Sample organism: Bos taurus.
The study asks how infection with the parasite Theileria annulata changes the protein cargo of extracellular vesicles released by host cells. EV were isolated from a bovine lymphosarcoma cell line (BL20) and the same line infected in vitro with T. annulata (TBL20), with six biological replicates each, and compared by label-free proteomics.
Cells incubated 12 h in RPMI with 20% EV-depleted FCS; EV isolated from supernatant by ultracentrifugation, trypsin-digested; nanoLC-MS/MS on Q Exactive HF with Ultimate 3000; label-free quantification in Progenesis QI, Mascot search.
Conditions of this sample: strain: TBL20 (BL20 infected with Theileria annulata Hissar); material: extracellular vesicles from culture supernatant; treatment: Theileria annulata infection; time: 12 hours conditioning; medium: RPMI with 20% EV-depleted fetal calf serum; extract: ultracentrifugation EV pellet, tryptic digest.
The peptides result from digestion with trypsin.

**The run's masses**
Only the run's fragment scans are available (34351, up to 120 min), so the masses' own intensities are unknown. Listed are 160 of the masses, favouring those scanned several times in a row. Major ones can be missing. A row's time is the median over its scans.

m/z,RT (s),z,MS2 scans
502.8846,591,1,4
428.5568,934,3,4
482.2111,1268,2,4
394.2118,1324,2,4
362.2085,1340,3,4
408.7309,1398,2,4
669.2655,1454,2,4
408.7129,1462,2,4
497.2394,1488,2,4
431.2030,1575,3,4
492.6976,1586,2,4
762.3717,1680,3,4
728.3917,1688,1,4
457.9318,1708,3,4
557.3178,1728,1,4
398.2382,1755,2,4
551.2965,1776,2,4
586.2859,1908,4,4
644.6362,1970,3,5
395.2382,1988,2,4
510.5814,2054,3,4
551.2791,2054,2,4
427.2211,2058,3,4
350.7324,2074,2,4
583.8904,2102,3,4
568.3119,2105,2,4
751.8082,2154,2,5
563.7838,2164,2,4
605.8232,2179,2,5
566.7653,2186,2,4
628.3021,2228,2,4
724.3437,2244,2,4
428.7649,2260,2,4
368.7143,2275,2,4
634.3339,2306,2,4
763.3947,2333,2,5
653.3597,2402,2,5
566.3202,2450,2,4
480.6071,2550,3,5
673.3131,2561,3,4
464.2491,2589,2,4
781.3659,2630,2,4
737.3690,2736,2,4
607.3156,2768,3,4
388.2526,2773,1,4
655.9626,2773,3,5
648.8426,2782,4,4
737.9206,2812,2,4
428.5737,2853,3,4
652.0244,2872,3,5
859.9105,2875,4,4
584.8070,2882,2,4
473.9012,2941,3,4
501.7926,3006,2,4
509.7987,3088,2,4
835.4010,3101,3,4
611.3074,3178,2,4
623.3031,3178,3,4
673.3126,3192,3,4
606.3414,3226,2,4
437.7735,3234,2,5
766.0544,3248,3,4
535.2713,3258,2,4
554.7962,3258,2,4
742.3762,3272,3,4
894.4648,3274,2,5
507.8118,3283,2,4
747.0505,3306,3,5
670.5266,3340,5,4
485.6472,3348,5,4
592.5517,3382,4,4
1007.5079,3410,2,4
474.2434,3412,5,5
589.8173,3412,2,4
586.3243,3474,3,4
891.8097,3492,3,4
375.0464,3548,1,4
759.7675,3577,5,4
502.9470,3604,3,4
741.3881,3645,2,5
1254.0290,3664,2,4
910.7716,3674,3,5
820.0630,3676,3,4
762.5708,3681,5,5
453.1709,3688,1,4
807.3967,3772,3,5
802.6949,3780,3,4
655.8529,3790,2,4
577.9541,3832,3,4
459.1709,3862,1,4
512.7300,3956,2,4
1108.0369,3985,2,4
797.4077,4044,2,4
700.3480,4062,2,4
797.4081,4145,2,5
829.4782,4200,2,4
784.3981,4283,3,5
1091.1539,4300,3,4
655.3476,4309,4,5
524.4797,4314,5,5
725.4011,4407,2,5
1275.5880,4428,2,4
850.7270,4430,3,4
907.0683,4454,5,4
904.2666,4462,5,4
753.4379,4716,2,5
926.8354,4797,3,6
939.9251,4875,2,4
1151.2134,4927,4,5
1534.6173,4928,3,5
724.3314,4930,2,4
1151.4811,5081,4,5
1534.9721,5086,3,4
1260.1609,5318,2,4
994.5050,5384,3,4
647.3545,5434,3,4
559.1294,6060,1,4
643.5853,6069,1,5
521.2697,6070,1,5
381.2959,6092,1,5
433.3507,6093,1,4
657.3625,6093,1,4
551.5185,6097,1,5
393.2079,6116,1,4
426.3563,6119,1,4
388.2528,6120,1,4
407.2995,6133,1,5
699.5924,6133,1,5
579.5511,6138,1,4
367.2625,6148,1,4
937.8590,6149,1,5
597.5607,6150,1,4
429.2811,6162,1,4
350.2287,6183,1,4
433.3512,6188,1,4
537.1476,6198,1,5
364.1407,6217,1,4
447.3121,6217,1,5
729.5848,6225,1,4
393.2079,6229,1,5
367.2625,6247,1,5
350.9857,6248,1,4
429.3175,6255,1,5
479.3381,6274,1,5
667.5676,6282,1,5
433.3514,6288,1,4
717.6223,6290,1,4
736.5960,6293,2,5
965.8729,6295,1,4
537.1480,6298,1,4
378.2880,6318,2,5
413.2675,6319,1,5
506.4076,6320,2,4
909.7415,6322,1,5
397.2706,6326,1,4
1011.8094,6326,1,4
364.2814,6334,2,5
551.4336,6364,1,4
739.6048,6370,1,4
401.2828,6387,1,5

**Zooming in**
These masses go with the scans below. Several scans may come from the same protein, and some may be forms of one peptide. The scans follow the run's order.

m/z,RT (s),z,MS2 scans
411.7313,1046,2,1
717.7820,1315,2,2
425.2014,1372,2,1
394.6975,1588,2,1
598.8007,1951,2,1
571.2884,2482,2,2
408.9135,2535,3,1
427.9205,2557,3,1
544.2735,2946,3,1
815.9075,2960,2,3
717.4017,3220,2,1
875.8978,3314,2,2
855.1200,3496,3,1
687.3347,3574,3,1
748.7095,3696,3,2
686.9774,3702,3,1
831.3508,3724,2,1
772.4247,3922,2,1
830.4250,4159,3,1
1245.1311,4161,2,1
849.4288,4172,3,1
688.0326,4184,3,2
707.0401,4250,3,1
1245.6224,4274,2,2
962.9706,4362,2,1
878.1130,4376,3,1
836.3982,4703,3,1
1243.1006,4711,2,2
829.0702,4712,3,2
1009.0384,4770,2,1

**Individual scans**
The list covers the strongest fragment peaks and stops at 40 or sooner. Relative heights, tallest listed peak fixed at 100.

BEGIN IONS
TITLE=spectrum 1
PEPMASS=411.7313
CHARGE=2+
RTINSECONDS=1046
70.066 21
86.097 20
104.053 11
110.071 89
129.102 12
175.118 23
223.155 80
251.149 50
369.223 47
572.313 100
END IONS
Marked peaks:
175.118: y1
572.313: y5
251.149: b2
223.155: a2
70.066: immonium P
86.097: immonium L/I
110.071: immonium H
Peptide call: HLTAPQR
Probability correct: 0.70
Other contenders: none of these 0.30
Protein: Small nuclear RNA activating complex polypeptide 2 (SNAPC2, Q3T0I6), if the peptide is right

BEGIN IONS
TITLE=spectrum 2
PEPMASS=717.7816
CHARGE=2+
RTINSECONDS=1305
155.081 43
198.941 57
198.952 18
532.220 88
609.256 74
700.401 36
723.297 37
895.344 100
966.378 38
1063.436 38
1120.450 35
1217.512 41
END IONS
Marked peaks:
723.297: y6
895.344: y8
966.378: y9
1063.436: y10
532.220: y10++
1120.450: y11
1217.512: y12
609.256: y12++
155.081: int(PG)
Peptide call: GC(cam)PGPAGDADTC(cam)EK
Probability correct: 0.90
Protein: Neutral amino acid transporter B(0) (SLC1A5, Q95JC7)

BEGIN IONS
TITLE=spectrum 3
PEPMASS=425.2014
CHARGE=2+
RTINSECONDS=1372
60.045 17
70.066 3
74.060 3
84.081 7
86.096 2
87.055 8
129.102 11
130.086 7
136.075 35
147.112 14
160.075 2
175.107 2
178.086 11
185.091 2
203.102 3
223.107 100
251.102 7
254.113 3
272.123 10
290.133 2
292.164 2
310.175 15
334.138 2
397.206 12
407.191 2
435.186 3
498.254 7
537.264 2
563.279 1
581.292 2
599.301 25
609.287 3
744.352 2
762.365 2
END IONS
Marked peaks:
147.112: y1
310.175: y2
397.206: y3
498.254: y4
599.301: y5
762.365: y6
251.102: b2
129.102: y1-H2O
130.086: y1-NH3
292.164: y2-H2O
581.292: y5-H2O
744.352: y6-H2O
334.138: b3-H2O
435.186: b4-H2O
60.045: a1
223.107: a2
175.107: int(TT-CO)
185.091: int(TT-H2O)
203.102: int(TT)
272.123: int(TTS-H2O)
290.133: int(TTS)
74.060: immonium T
84.081: immonium K-NH3
136.075: immonium Y
Peptide call: SYTTSYK
Probability correct: 0.99
Protein: Neutral amino acid transporter B(0) (SLC1A5, Q95JC7)

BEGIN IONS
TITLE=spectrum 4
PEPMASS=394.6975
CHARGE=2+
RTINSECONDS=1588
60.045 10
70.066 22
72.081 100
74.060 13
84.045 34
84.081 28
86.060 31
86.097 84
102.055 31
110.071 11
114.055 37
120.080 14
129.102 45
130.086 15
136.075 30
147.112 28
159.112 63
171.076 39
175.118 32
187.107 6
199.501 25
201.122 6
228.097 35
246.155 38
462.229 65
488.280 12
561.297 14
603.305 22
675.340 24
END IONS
Marked peaks:
175.118: y1
246.155: y2
462.229: y4
561.297: y5
675.340: y7
114.055: b1
171.076: b2
228.097: b3
86.060: a1
159.112: int(VS-CO)
187.107: int(VS)
60.045: immonium S
72.081: immonium V
84.045: immonium E-H2O
102.055: immonium E
Peptide call: (ac)-AGGVSEAR
Probability correct: 0.99
Protein: VPS37B subunit of ESCRT-I (VPS37B, A0A3Q1NLW9)

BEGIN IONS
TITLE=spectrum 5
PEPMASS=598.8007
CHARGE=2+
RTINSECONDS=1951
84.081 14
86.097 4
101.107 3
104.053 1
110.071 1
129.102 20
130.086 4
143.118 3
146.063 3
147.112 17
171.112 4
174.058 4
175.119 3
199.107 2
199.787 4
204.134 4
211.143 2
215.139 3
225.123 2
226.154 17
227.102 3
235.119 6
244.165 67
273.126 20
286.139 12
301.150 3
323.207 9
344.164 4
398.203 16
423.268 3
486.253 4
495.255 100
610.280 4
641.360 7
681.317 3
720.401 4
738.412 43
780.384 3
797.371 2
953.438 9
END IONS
Marked peaks:
147.112: y1
244.165: y2
641.360: y6
738.412: y7
174.058: b1
273.126: b2
344.164: b3
953.438: b9
129.102: y1-H2O
130.086: y1-NH3
226.154: y2-H2O
398.203: y4-H2O
720.401: y7-H2O
146.063: a1
143.118: int(VA-CO)
171.112: int(VA)
286.139: int(VAD)
301.150: int(KGD)
323.207: int(PPK)
495.255: int(PPKGD)
84.081: immonium K-NH3
101.107: immonium K
104.053: immonium M
Peptide call: (ac)-MVADPPKGDPK
Probability correct: 0.99
Protein: Neutral amino acid transporter B(0) (SLC1A5, Q95JC7)

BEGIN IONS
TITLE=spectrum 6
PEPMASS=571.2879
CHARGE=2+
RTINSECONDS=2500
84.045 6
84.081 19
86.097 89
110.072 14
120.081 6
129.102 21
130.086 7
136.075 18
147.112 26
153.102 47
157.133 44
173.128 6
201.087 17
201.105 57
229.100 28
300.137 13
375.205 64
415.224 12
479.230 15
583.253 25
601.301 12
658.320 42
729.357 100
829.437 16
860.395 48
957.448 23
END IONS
Marked peaks:
147.112: y1
375.205: y3
601.301: y5
658.320: y6
729.357: y7
860.395: y8
957.448: y9
479.230: y9++
129.102: y1-H2O
130.086: y1-NH3
157.133: a2
201.105: int(PM-CO)
229.100: int(PM)
300.137: int(PMA)
583.253: int(PMAGPE)
84.045: immonium E-H2O
84.081: immonium K-NH3
86.097: immonium L/I
Peptide call: ALPMAGPEPMK
Probability correct: 0.99
Protein: Ia antigen-associated invariant chain (CD74, A0A3Q1MEG8)

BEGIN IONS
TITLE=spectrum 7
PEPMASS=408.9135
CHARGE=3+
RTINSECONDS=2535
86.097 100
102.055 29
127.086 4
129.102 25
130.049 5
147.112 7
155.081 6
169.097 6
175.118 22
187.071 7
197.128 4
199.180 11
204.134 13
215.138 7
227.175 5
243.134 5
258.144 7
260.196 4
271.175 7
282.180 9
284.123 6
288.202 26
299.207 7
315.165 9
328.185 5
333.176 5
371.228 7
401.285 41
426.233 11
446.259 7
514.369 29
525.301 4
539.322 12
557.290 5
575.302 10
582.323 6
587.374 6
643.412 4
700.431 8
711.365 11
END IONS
Marked peaks:
175.118: y1
288.202: y2
401.285: y3
514.369: y4
643.412: y5
700.431: y6
299.207: b3
525.301: b5
582.323: b6
711.365: b7
271.175: y2-NH3
282.180: b3-NH3
127.086: int(GP-CO)
155.081: int(GP)
187.071: int(EG)
199.180: int(LL-CO)
215.138: int(EL-CO)
227.175: int(LL)
243.134: int(EL)
284.123: int(GPE)
86.097: immonium L/I
102.055: immonium E
Peptide call: KLGPEGELLIR
Probability correct: 0.99
Protein: Neutral amino acid transporter B(0) (SLC1A5, Q95JC7)
Likely also present: KEPALLELEGK/3 at m/z 409.57, with y1 147.112, y2 204.134, b2 258.144, y3 333.176, b4 426.233, y4 446.259, y5 575.302

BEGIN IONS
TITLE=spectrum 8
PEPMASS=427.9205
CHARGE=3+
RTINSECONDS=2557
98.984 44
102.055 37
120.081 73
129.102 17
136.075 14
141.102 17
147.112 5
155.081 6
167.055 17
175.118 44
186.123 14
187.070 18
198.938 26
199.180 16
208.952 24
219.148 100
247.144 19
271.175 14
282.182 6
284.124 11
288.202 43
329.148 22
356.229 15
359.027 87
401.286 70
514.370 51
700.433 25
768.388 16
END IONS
Relative to scan 7, the neutral mass is about 57.02 Da heavier. Recurring here: scan 7's y1, y2, y3, y4 and y6. Shifted by that mass: that scan's b3 to 356.229, b7 to 768.388.
Marked peaks:
175.118: y1
288.202: y2
401.286: y3
514.370: y4
700.433: y6
186.123: b1
356.229: b3
768.388: b7
271.175: y2-NH3
282.182: b2-NH3
141.102: b2-H2O++
284.124: int(GPE)
102.055: immonium E
Peptide call: (cam)-KLGPEGELLIR
Probability correct: 0.85
Other contenders: none of these 0.15
Protein: Neutral amino acid transporter B(0) (SLC1A5, Q95JC7)

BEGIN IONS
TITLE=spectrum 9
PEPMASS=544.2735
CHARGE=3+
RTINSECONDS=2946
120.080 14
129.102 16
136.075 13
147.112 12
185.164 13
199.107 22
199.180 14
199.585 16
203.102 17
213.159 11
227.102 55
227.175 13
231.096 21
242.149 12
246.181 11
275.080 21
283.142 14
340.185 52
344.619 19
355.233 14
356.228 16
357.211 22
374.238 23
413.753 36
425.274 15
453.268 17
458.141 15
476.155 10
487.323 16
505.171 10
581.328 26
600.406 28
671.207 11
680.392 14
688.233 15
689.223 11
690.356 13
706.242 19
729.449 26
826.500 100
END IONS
Marked peaks:
147.112: y1
246.181: y2
374.238: y3
487.323: y4
600.406: y5
729.449: y6
826.500: y7
413.753: y7++
231.096: b2
505.171: b4
706.242: b6
129.102: y1-H2O
356.228: y3-H2O
357.211: y3-NH3
688.233: b6-H2O
689.223: b6-NH3
203.102: a2
199.107: int(PE-CO)
199.180: int(LI-CO)
227.102: int(PE)
227.175: int(LI)
242.149: int(IQ)
275.080: int(NC(cam))
340.185: int(PEL)
355.233: int(LIQ)
453.268: int(PELI)
476.155: int(NC(cam)NS)
581.328: int(PELIQ)
680.392: int(PELIQV)
Peptide call: TENC(cam)NSVPELIQVK
Probability correct: 0.99
Protein: Neutral amino acid transporter B(0) (SLC1A5, Q95JC7)

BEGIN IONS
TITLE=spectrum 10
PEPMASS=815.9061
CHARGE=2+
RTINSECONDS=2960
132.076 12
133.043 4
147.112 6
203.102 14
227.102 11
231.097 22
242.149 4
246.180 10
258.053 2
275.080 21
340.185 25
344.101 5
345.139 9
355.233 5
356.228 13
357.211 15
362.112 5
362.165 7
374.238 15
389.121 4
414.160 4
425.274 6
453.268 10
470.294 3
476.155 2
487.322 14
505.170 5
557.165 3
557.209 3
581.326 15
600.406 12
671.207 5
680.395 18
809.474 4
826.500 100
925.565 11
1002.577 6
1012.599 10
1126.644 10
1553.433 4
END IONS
The same neutral mass as scan 9, in a different charge state and at about the same time. The peaks in common include scan 9's b2, b4, y1, y2, y3, y4, y5 and y7.
Marked peaks:
147.112: y1
246.180: y2
374.238: y3
487.322: y4
600.406: y5
826.500: y7
925.565: y8
1012.599: y9
1126.644: y10
231.097: b2
345.139: b3
505.170: b4
356.228: y3-H2O
357.211: y3-NH3
470.294: y4-NH3
809.474: y7-NH3
203.102: a2
227.102: int(PE)
242.149: int(IQ)
275.080: int(NC(cam))
340.185: int(PEL)
344.101: int(C(cam)NS-H2O)
355.233: int(LIQ)
362.112: int(C(cam)NS)
389.121: int(NC(cam)N)
453.268: int(PELI)
476.155: int(NC(cam)NS)
581.326: int(PELIQ)
680.395: int(PELIQV)
133.043: immonium C(cam)
Peptide call: TENC(cam)NSVPELIQVK
Probability correct: 0.99
Protein: Neutral amino acid transporter B(0) (SLC1A5, Q95JC7)

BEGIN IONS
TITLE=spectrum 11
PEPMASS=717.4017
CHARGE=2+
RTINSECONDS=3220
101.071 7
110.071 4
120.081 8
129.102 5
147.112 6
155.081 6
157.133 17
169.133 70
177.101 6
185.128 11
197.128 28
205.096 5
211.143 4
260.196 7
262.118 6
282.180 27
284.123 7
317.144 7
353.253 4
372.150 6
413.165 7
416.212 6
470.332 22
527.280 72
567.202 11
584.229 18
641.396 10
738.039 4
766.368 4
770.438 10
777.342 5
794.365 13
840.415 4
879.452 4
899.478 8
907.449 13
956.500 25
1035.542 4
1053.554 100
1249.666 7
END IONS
Marked peaks:
147.112: y1
260.196: y2
470.332: y4
641.396: y6
770.438: y7
899.478: y8
956.500: y9
1053.554: y10
527.280: y10++
1249.666: y12
185.128: b2
282.180: b3
129.102: y1-H2O
1035.542: y10-H2O
157.133: a2
155.081: int(PG)
169.133: int(PV-CO)
197.128: int(PV)
211.143: int(LP)
284.123: int(PGE)
413.165: int(PGEE)
584.229: int(PGEEGN)
Peptide call: ALPVPGEEGNPLLK
Probability correct: 0.99
Protein: Neutral amino acid transporter B(0) (SLC1A5, Q95JC7)

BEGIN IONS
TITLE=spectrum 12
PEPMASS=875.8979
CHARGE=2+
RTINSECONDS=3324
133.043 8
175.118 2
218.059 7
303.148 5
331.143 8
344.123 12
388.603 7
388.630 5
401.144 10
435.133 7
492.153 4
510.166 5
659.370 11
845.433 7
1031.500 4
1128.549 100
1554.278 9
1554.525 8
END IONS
Marked peaks:
175.118: y1
659.370: y5
845.433: y7
1031.500: y9
1128.549: y10
510.166: b4
435.133: b3-H2O
492.153: b4-H2O
218.059: int(C(cam)G)
331.143: int(C(cam)GI)
133.043: immonium C(cam)
Peptide call: EYC(cam)GIPGEADEELLR
Probability correct: 0.90
Protein: Protein AMBP (AMBP, P00978)

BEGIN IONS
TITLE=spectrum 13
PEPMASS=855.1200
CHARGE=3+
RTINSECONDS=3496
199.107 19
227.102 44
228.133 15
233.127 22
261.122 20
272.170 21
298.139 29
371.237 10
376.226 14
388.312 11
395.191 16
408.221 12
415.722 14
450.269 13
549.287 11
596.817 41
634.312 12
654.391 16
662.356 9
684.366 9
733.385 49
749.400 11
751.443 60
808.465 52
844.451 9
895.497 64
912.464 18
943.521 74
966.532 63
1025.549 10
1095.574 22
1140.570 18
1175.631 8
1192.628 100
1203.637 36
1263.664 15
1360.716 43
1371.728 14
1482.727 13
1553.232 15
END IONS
Marked peaks:
272.170: y2
371.237: y3
654.391: y6
751.443: y7
376.226: y7++
808.465: y8
895.497: y9
966.532: y10
1095.574: y11
1192.628: y12
596.817: y12++
1263.664: y13
1360.716: y14
733.385: b8
943.521: b10
1203.637: b12
1371.728: b14
199.107: int(PE-CO)
227.102: int(PE)
233.127: int(PY-CO)
261.122: int(PY)
298.139: int(EPA)
395.191: int(PEPA)
408.221: int(PAPAA)
450.269: int(PAAPL)
Peptide call: VPEPAPAAPLPYPAPEASGPPSVVPR
Probability correct: 0.99
Protein: VPS37B subunit of ESCRT-I (VPS37B, A0A3Q1NLW9)
Likely also present: VQNDIDIYSLTVDSK/2 at m/z 855.43, with b2 228.133, y5 549.287, y7 749.400, y8 912.464, y9 1025.549, y10 1140.570, y13 1482.727

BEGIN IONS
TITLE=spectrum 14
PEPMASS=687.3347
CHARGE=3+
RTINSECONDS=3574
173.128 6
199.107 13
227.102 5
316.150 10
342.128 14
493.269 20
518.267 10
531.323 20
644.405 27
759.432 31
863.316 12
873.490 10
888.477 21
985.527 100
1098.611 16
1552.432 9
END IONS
Marked peaks:
531.323: y5
644.405: y6
759.432: y7
888.477: y8
985.527: y9
493.269: y9++
1098.611: y10
863.316: b8
199.107: int(PE-CO)
227.102: int(PE)
316.150: int(DLS)
342.128: int(PED)
Peptide call: SC(cam)TAEEQGVLPEDLSGVIR
Probability correct: 0.90
Protein: Guanine nucleotide-binding protein G(i) subunit alpha-2 (GNAI2, F6RQC9)

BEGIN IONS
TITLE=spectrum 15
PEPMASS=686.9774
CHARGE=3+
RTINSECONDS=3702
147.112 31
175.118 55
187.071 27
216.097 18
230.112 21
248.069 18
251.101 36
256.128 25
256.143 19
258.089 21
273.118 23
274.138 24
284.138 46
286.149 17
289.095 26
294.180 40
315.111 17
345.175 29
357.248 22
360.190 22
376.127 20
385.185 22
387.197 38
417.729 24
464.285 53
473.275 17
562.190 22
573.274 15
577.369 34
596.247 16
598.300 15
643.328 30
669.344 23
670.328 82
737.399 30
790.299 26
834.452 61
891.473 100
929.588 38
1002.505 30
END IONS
Marked peaks:
147.112: y1
294.180: y2
464.285: y4
577.369: y5
737.399: y6
834.452: y7
417.729: y7++
891.473: y8
187.071: b2
562.190: b5
790.299: b7
1002.505: y9-NH3
273.118: int(SQG)
315.111: int(GPC(cam))
376.127: int(SC(cam)Q)
Peptide call: ADSC(cam)QLDYSQGPC(cam)LGLFK
Probability correct: 0.99
Protein: Protein AMBP (AMBP, P00978)

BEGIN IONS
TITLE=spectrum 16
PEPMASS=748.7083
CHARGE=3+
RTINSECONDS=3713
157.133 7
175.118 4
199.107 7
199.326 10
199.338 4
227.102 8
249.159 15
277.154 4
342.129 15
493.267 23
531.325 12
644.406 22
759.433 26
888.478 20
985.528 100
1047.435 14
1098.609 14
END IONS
Against scan 14, the neutral mass is about 184.12 Da heavier. Shared peaks include that scan's y5, y6, y7, y8, y9, y9++ and y10. Shifted by that mass: scan 14's b8 to 1047.435 (b10 here).
Marked peaks:
175.118: y1
531.325: y5
644.406: y6
759.433: y7
888.478: y8
985.528: y9
493.267: y9++
1098.609: y10
1047.435: b10
157.133: a2
199.107: int(PE-CO)
227.102: int(PE)
342.129: int(PED)
Peptide call: ALSC(cam)TAEEQGVLPEDLSGVIR
Probability correct: 0.90
Protein: Guanine nucleotide-binding protein G(i) subunit alpha-2 (GNAI2, F6RQC9)

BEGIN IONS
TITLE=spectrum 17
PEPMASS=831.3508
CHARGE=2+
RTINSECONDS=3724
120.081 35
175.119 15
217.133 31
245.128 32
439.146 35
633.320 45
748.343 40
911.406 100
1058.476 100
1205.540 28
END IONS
Marked peaks:
175.119: y1
633.320: y5
748.343: y6
911.406: y7
1058.476: y8
1205.540: y9
439.146: b4-H2O
217.133: int(PF-CO)
245.128: int(PF)
120.081: immonium F
Peptide call: EDDPFFYDEDTLR
Probability correct: 0.99
Protein: FXYD domain-containing ion transport regulator (FXYD5, A0A3Q1MRT6)

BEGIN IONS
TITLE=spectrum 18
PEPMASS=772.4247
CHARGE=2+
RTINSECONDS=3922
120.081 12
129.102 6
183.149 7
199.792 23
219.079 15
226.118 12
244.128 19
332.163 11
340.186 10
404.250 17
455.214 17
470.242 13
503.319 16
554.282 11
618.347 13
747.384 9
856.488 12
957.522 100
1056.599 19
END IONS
Marked peaks:
404.250: y4
503.319: y5
618.347: y6
747.384: y7
957.522: y9
1056.599: y10
244.128: b3
226.118: b3-H2O
470.242: b5-H2O
129.102: a2
219.079: int(SM)
332.163: int(SML)
340.186: int(PIE)
455.214: int(PIED)
554.282: int(PIEDV)
Peptide call: GVSMLVPIEDVGSLK
Probability correct: 0.99
Protein: Neutral amino acid transporter B(0) (SLC1A5, Q95JC7)

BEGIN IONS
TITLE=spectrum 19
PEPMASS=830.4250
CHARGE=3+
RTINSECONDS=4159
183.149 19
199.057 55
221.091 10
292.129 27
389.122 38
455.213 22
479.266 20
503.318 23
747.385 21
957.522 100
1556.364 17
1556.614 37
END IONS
Against scan 18, this peptide measures about 945.42 Da heavier. Shared peaks include that scan's y5, y7 and y9.
Marked peaks:
503.318: y5
747.385: y7
957.522: y9
479.266: y9++
221.091: b2
292.129: b3
455.213: int(PIED)
Peptide call: GYAAAEPTANGVSMLVPIEDVGSLK
Probability correct: 0.60
Other contenders: none of these 0.40
Protein: Neutral amino acid transporter B(0) (SLC1A5, Q95JC7), if the peptide is right

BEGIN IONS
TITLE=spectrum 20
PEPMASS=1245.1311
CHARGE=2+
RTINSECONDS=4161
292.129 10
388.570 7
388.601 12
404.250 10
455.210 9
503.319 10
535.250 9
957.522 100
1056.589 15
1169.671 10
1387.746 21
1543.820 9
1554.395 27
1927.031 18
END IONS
Compared with scan 18, the neutral mass is about 945.41 Da heavier. Recurring here: scan 18's y4, y5, y9 and y10.
Marked peaks:
404.250: y4
503.319: y5
957.522: y9
1056.589: y10
1169.671: y11
1387.746: y13
1543.820: y15
1927.031: y19
292.129: b3
455.210: int(PIED)
Peptide call: GYAAAEPTANGVSMLVPIEDVGSLK
Probability correct: 0.90
Protein: Neutral amino acid transporter B(0) (SLC1A5, Q95JC7)

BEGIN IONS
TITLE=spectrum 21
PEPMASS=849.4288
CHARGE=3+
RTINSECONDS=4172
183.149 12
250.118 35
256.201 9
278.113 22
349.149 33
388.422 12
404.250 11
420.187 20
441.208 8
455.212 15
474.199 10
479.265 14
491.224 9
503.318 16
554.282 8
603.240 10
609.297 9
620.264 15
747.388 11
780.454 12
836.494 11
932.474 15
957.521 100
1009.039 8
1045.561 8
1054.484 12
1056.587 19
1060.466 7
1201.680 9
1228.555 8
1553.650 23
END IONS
Marked peaks:
404.250: y4
503.318: y5
747.388: y7
957.521: y9
479.265: y9++
1056.587: y10
278.113: b2
349.149: b3
420.187: b4
491.224: b5
620.264: b6
1060.466: b11
1228.555: b13-H2O
250.118: a2
441.208: int(PTANG)
455.212: int(PIED)
554.282: int(PIEDV)
Peptide call: (cam)-GYAAAEPTANGVSMLVPIEDVGSLK
Probability correct: 0.40
Other contenders: none of these 0.60
Protein: Neutral amino acid transporter B(0) (SLC1A5, Q95JC7), if the peptide is right

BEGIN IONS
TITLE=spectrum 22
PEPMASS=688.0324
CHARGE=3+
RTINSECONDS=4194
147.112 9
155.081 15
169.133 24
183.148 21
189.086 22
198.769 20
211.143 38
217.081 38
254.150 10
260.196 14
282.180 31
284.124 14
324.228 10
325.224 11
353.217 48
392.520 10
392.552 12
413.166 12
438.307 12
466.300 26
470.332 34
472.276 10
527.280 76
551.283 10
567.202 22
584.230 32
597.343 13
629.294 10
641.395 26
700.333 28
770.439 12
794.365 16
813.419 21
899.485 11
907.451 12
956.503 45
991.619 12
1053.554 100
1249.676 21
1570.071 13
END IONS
Against scan 11, the neutral mass is about 628.29 Da heavier. Shared peaks include scan 11's y4, y6, y7, y8, y9, y10, y10++ and y12. Shifted by that mass: that scan's b2 to 813.419 (b8 here).
Marked peaks:
147.112: y1
260.196: y2
470.332: y4
641.395: y6
770.439: y7
899.485: y8
956.503: y9
1053.554: y10
527.280: y10++
1249.676: y12
217.081: b2
629.294: b6
700.333: b7
813.419: b8
189.086: a2
155.081: int(PG)
183.148: int(PL-CO)
211.143: int(PL)
254.150: int(VPG)
282.180: int(PLA)
284.124: int(PGE)
324.228: int(PLL)
353.217: int(PLAA)
413.166: int(PGEE)
466.300: int(PLAAL)
584.230: int(PGEEGN)
Peptide call: SEMPLAALPVPGEEGNPLLK
Probability correct: 0.99
Protein: Neutral amino acid transporter B(0) (SLC1A5, Q95JC7)

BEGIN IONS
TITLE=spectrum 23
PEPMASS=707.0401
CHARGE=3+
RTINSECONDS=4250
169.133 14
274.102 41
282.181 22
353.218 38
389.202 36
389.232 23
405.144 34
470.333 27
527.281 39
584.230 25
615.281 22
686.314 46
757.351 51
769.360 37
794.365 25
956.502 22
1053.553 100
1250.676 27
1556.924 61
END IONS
Marked peaks:
470.333: y4
956.502: y9
1053.553: y10
527.281: y10++
274.102: b2
405.144: b3
615.281: b5
686.314: b6
757.351: b7
282.181: int(PLA)
353.218: int(PLAA)
584.230: int(PGEEGN)
Peptide call: (cam)-SEMPLAALPVPGEEGNPLLK
Probability correct: 0.40
Other contenders: none of these 0.60
Protein: Neutral amino acid transporter B(0) (SLC1A5, Q95JC7), if the peptide is right

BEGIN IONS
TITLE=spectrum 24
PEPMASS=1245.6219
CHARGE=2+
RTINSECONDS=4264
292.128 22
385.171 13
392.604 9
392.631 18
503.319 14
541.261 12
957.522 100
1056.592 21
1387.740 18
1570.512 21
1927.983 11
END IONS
Relative to scan 20, this peptide measures about 0.98 Da heavier. Shared peaks include that scan's b3, y5, y9, y10 and y13. Shifted by that mass: scan 20's y19 to 1927.983.
Marked peaks:
503.319: y5
957.522: y9
1056.592: y10
1387.740: y13
1927.983: y19
292.128: b3
385.171: int(PTAN(deam))
541.261: int(PTAN(deam)GV)
Peptide call: GYAAAEPTAN(deam)GVSMLVPIEDVGSLK
Probability correct: 0.90
Protein: Neutral amino acid transporter B(0) (SLC1A5, Q95JC7)

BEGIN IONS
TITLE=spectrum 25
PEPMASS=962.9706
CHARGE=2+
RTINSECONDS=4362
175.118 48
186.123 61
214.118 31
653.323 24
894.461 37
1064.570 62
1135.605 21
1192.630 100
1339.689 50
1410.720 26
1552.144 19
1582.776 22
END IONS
Marked peaks:
175.118: y1
653.323: y5
894.461: y7
1064.570: y9
1135.605: y10
1192.630: y11
1339.689: y12
1410.720: y13
1582.776: y15
214.118: b2
186.123: a2
Peptide call: NVEGDAFGAGLLQSYLDR
Probability correct: 0.99
Protein: Neutral amino acid transporter B(0) (SLC1A5, Q95JC7)

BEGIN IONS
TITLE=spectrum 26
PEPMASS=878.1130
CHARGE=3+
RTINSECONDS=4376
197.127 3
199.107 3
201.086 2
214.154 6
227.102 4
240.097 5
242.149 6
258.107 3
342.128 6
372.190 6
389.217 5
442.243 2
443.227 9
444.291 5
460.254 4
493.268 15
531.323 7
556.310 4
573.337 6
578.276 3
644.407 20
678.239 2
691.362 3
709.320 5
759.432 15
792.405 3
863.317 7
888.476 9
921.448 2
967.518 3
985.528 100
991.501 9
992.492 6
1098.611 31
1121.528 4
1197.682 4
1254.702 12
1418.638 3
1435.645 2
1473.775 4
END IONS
Compared with scan 16, the neutral mass is about 388.21 Da heavier. The peaks in common include scan 16's y5, y6, y7, y8, y9, y9++ and y10. Shifted by that mass: that scan's b10 to 1435.645 (b13 here).
Marked peaks:
444.291: y4
531.323: y5
644.407: y6
759.432: y7
888.476: y8
985.528: y9
493.268: y9++
1098.611: y10
1197.682: y11
1254.702: y12
242.149: b2
389.217: b3
460.254: b4
573.337: b5
921.448: b8
992.492: b9
1121.528: b10
1435.645: b13
967.518: y9-H2O
372.190: b3-NH3
442.243: b4-H2O
443.227: b4-NH3
556.310: b5-NH3
214.154: a2
199.107: int(PE-CO)
201.086: int(AE)
227.102: int(PE)
240.097: int(EQ-H2O)
258.107: int(EQ)
342.128: int(PED)
Peptide call: QLFALSC(cam)TAEEQGVLPEDLSGVIR
Probability correct: 0.99
Protein: Guanine nucleotide-binding protein G(i) subunit alpha-2 (GNAI2, F6RQC9)

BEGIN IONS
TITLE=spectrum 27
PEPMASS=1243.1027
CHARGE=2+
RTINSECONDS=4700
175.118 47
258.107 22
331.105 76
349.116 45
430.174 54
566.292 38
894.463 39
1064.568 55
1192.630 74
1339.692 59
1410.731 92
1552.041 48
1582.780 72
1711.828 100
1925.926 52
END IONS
Relative to scan 25, the neutral mass is about 560.26 Da heavier. Shared peaks include scan 25's y1, y7, y9, y11, y12, y13 and y15.
Marked peaks:
175.118: y1
566.292: y4
894.463: y7
1064.568: y9
1192.630: y11
1339.692: y12
1410.731: y13
1582.780: y15
1711.828: y16
349.116: b3
331.105: b3-H2O
430.174: b4-H2O
Peptide call: SC(cam)TVLNVEGDAFGAGLLQSYLDR
Probability correct: 0.90
Protein: Neutral amino acid transporter B(0) (SLC1A5, Q95JC7)

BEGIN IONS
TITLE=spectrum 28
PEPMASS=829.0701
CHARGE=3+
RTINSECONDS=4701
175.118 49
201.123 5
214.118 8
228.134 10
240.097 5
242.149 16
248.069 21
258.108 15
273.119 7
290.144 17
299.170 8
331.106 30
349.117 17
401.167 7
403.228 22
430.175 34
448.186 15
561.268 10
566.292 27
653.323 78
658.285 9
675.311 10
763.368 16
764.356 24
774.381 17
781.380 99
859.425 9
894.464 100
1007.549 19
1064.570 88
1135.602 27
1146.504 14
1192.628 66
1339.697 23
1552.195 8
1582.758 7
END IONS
Same neutral mass as scan 27, at another charge and at about the same time. The peaks in common include scan 27's b3, y1, y4, y7, y9, y11 and y12.
Marked peaks:
175.118: y1
290.144: y2
403.228: y3
566.292: y4
653.323: y5
781.380: y6
894.464: y7
1007.549: y8
1064.570: y9
1135.602: y10
1192.628: y11
1339.697: y12
248.069: b2
349.117: b3
448.186: b4
561.268: b5
675.311: b6
774.381: b7
1146.504: b11
273.119: y2-NH3
763.368: y6-H2O
764.356: y6-NH3
331.106: b3-H2O
430.175: b4-H2O
658.285: b6-NH3
201.123: int(TV)
214.118: int(NV)
228.134: int(LN)
242.149: int(LQ)
299.170: int(GAGL)
401.167: int(VEGD)
Peptide call: SC(cam)TVLNVEGDAFGAGLLQSYLDR
Probability correct: 0.99
Protein: Neutral amino acid transporter B(0) (SLC1A5, Q95JC7)

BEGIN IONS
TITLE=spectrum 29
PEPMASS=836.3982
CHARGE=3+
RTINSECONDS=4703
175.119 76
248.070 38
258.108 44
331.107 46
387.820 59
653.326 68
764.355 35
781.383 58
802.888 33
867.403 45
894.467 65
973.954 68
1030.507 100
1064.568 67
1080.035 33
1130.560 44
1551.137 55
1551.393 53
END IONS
Compared with scan 27, the neutral mass is about 21.98 Da heavier. Shared peaks include that scan's y1, y7 and y9.
Marked peaks:
175.119: y1
653.326: y5
781.383: y6
894.467: y7
1064.568: y9
802.888: y15++
867.403: y16++
973.954: y18++
1030.507: y19++
1080.035: y20++
1130.560: y21++
248.070: b2
764.355: y6-NH3
331.107: b3-H2O
Peptide call: SC(cam)TVLNVEGDAFGAGLLQSYLDR with a sodium ion in place of a proton (+21.982 Da); the site is not settled
Probability correct: 0.90
Protein: Neutral amino acid transporter B(0) (SLC1A5, Q95JC7)

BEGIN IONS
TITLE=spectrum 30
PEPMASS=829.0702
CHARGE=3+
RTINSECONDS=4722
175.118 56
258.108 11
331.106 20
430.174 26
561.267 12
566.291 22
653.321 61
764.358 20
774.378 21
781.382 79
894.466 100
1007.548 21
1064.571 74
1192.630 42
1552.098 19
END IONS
Same precursor as scan 28 and at about the same time. The peaks in common include that scan's y1, y4, y5, y6, y7, y8, y9 and y11.
Marked peaks:
175.118: y1
566.291: y4
653.321: y5
781.382: y6
894.466: y7
1007.548: y8
1064.571: y9
1192.630: y11
561.267: b5
774.378: b7
764.358: y6-NH3
331.106: b3-H2O
430.174: b4-H2O
Peptide call: SC(cam)TVLNVEGDAFGAGLLQSYLDR
Probability correct: 0.90
Protein: Neutral amino acid transporter B(0) (SLC1A5, Q95JC7)

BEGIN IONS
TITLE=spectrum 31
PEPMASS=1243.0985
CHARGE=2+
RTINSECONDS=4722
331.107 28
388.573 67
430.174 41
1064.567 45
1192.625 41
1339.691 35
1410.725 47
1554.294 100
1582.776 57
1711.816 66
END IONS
The same neutral mass as scan 28, in a different charge state and at about the same time. The peaks in common include that scan's y9, y11 and y12.
Marked peaks:
1064.567: y9
1192.625: y11
1339.691: y12
1410.725: y13
1582.776: y15
1711.816: y16
331.107: b3-H2O
430.174: b4-H2O
Peptide call: SC(cam)TVLNVEGDAFGAGLLQSYLDR
Probability correct: 0.90
Protein: Neutral amino acid transporter B(0) (SLC1A5, Q95JC7)

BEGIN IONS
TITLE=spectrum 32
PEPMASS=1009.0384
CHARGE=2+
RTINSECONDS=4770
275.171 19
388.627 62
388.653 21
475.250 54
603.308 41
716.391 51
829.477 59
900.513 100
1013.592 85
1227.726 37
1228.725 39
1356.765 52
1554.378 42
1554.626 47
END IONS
Marked peaks:
275.171: y3
475.250: y5
603.308: y6
716.391: y7
829.477: y8
900.513: y9
1013.592: y10
1227.726: y12
1356.765: y13
1228.725: y12 iso1
Peptide call: QSSSASLETLLALLQAEGAK
Probability correct: 0.90
Protein: VPS37B subunit of ESCRT-I (VPS37B, A0A3Q1NLW9)

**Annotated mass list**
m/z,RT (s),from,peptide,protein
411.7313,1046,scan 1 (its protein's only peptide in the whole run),HLTAPQR (uncertain),"SNAPC2, if the peptide is right (rests on one peptide)"
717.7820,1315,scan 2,GC(cam)PGPAGDADTC(cam)EK,SLC1A5
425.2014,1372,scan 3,SYTTSYK,SLC1A5
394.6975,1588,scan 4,(ac)-AGGVSEAR,VPS37B
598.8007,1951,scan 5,(ac)-MVADPPKGDPK,SLC1A5
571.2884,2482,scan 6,ALPMAGPEPMK,CD74
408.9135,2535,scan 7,KLGPEGELLIR,SLC1A5
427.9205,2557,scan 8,(cam)-KLGPEGELLIR,SLC1A5
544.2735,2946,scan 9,TENC(cam)NSVPELIQVK,SLC1A5
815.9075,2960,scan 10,TENC(cam)NSVPELIQVK,SLC1A5
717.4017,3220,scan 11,ALPVPGEEGNPLLK,SLC1A5
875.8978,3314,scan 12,EYC(cam)GIPGEADEELLR,AMBP
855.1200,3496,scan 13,VPEPAPAAPLPYPAPEASGPPSVVPR,VPS37B
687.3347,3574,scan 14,SC(cam)TAEEQGVLPEDLSGVIR,GNAI2
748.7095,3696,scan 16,ALSC(cam)TAEEQGVLPEDLSGVIR,GNAI2
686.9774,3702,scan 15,ADSC(cam)QLDYSQGPC(cam)LGLFK,AMBP
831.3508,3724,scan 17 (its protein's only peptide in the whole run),EDDPFFYDEDTLR,FXYD5 (rests on one peptide)
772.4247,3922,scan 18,GVSMLVPIEDVGSLK,SLC1A5
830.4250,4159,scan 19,GYAAAEPTANGVSMLVPIEDVGSLK (uncertain),"SLC1A5, if the peptide is right"
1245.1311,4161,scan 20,GYAAAEPTANGVSMLVPIEDVGSLK,SLC1A5
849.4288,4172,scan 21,(cam)-GYAAAEPTANGVSMLVPIEDVGSLK (only a guess),"SLC1A5, if the peptide is right"
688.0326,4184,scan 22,SEMPLAALPVPGEEGNPLLK,SLC1A5
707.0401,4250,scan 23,(cam)-SEMPLAALPVPGEEGNPLLK (only a guess),"SLC1A5, if the peptide is right"
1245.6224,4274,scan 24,GYAAAEPTAN(deam)GVSMLVPIEDVGSLK,SLC1A5
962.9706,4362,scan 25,NVEGDAFGAGLLQSYLDR,SLC1A5
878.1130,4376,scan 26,QLFALSC(cam)TAEEQGVLPEDLSGVIR,GNAI2
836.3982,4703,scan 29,SC(cam)TVLNVEGDAFGAGLLQSYLDR with a sodium ion in place of a proton (+21.982 Da); the site is not settled,SLC1A5
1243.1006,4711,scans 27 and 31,SC(cam)TVLNVEGDAFGAGLLQSYLDR,SLC1A5
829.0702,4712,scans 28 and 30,SC(cam)TVLNVEGDAFGAGLLQSYLDR,SLC1A5
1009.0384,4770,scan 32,QSSSASLETLLALLQAEGAK,VPS37B

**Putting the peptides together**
- Scans 2, 3, 5, 7, 8, 9, 10, 11, 18, 20, 22, 24, 25, 27, 28, 29, 30 and 31: 11 peptides of Neutral amino acid transporter B(0) (SLC1A5, Q95JC7). These scans cover residues 1-36, 202-208, 246-256 and 465-535 of its 539 residues. Scans 19, 21 and 23 may belong here too.
- Scans 4, 13 and 32: 3 peptides of VPS37B subunit of ESCRT-I (VPS37B, A0A3Q1NLW9). These scans cover residues 2-9, 97-116 and 182-207 of its 289 residues.
- Scans 12 and 15: 2 peptides of Protein AMBP (AMBP, P00978). These scans cover residues 228-245 and 335-349 of its 352 residues.
- Scans 14, 16 and 26: 3 peptides of Guanine nucleotide-binding protein G(i) subunit alpha-2 (GNAI2, F6RQC9). These scans cover residues 187-210 of its 436 residues.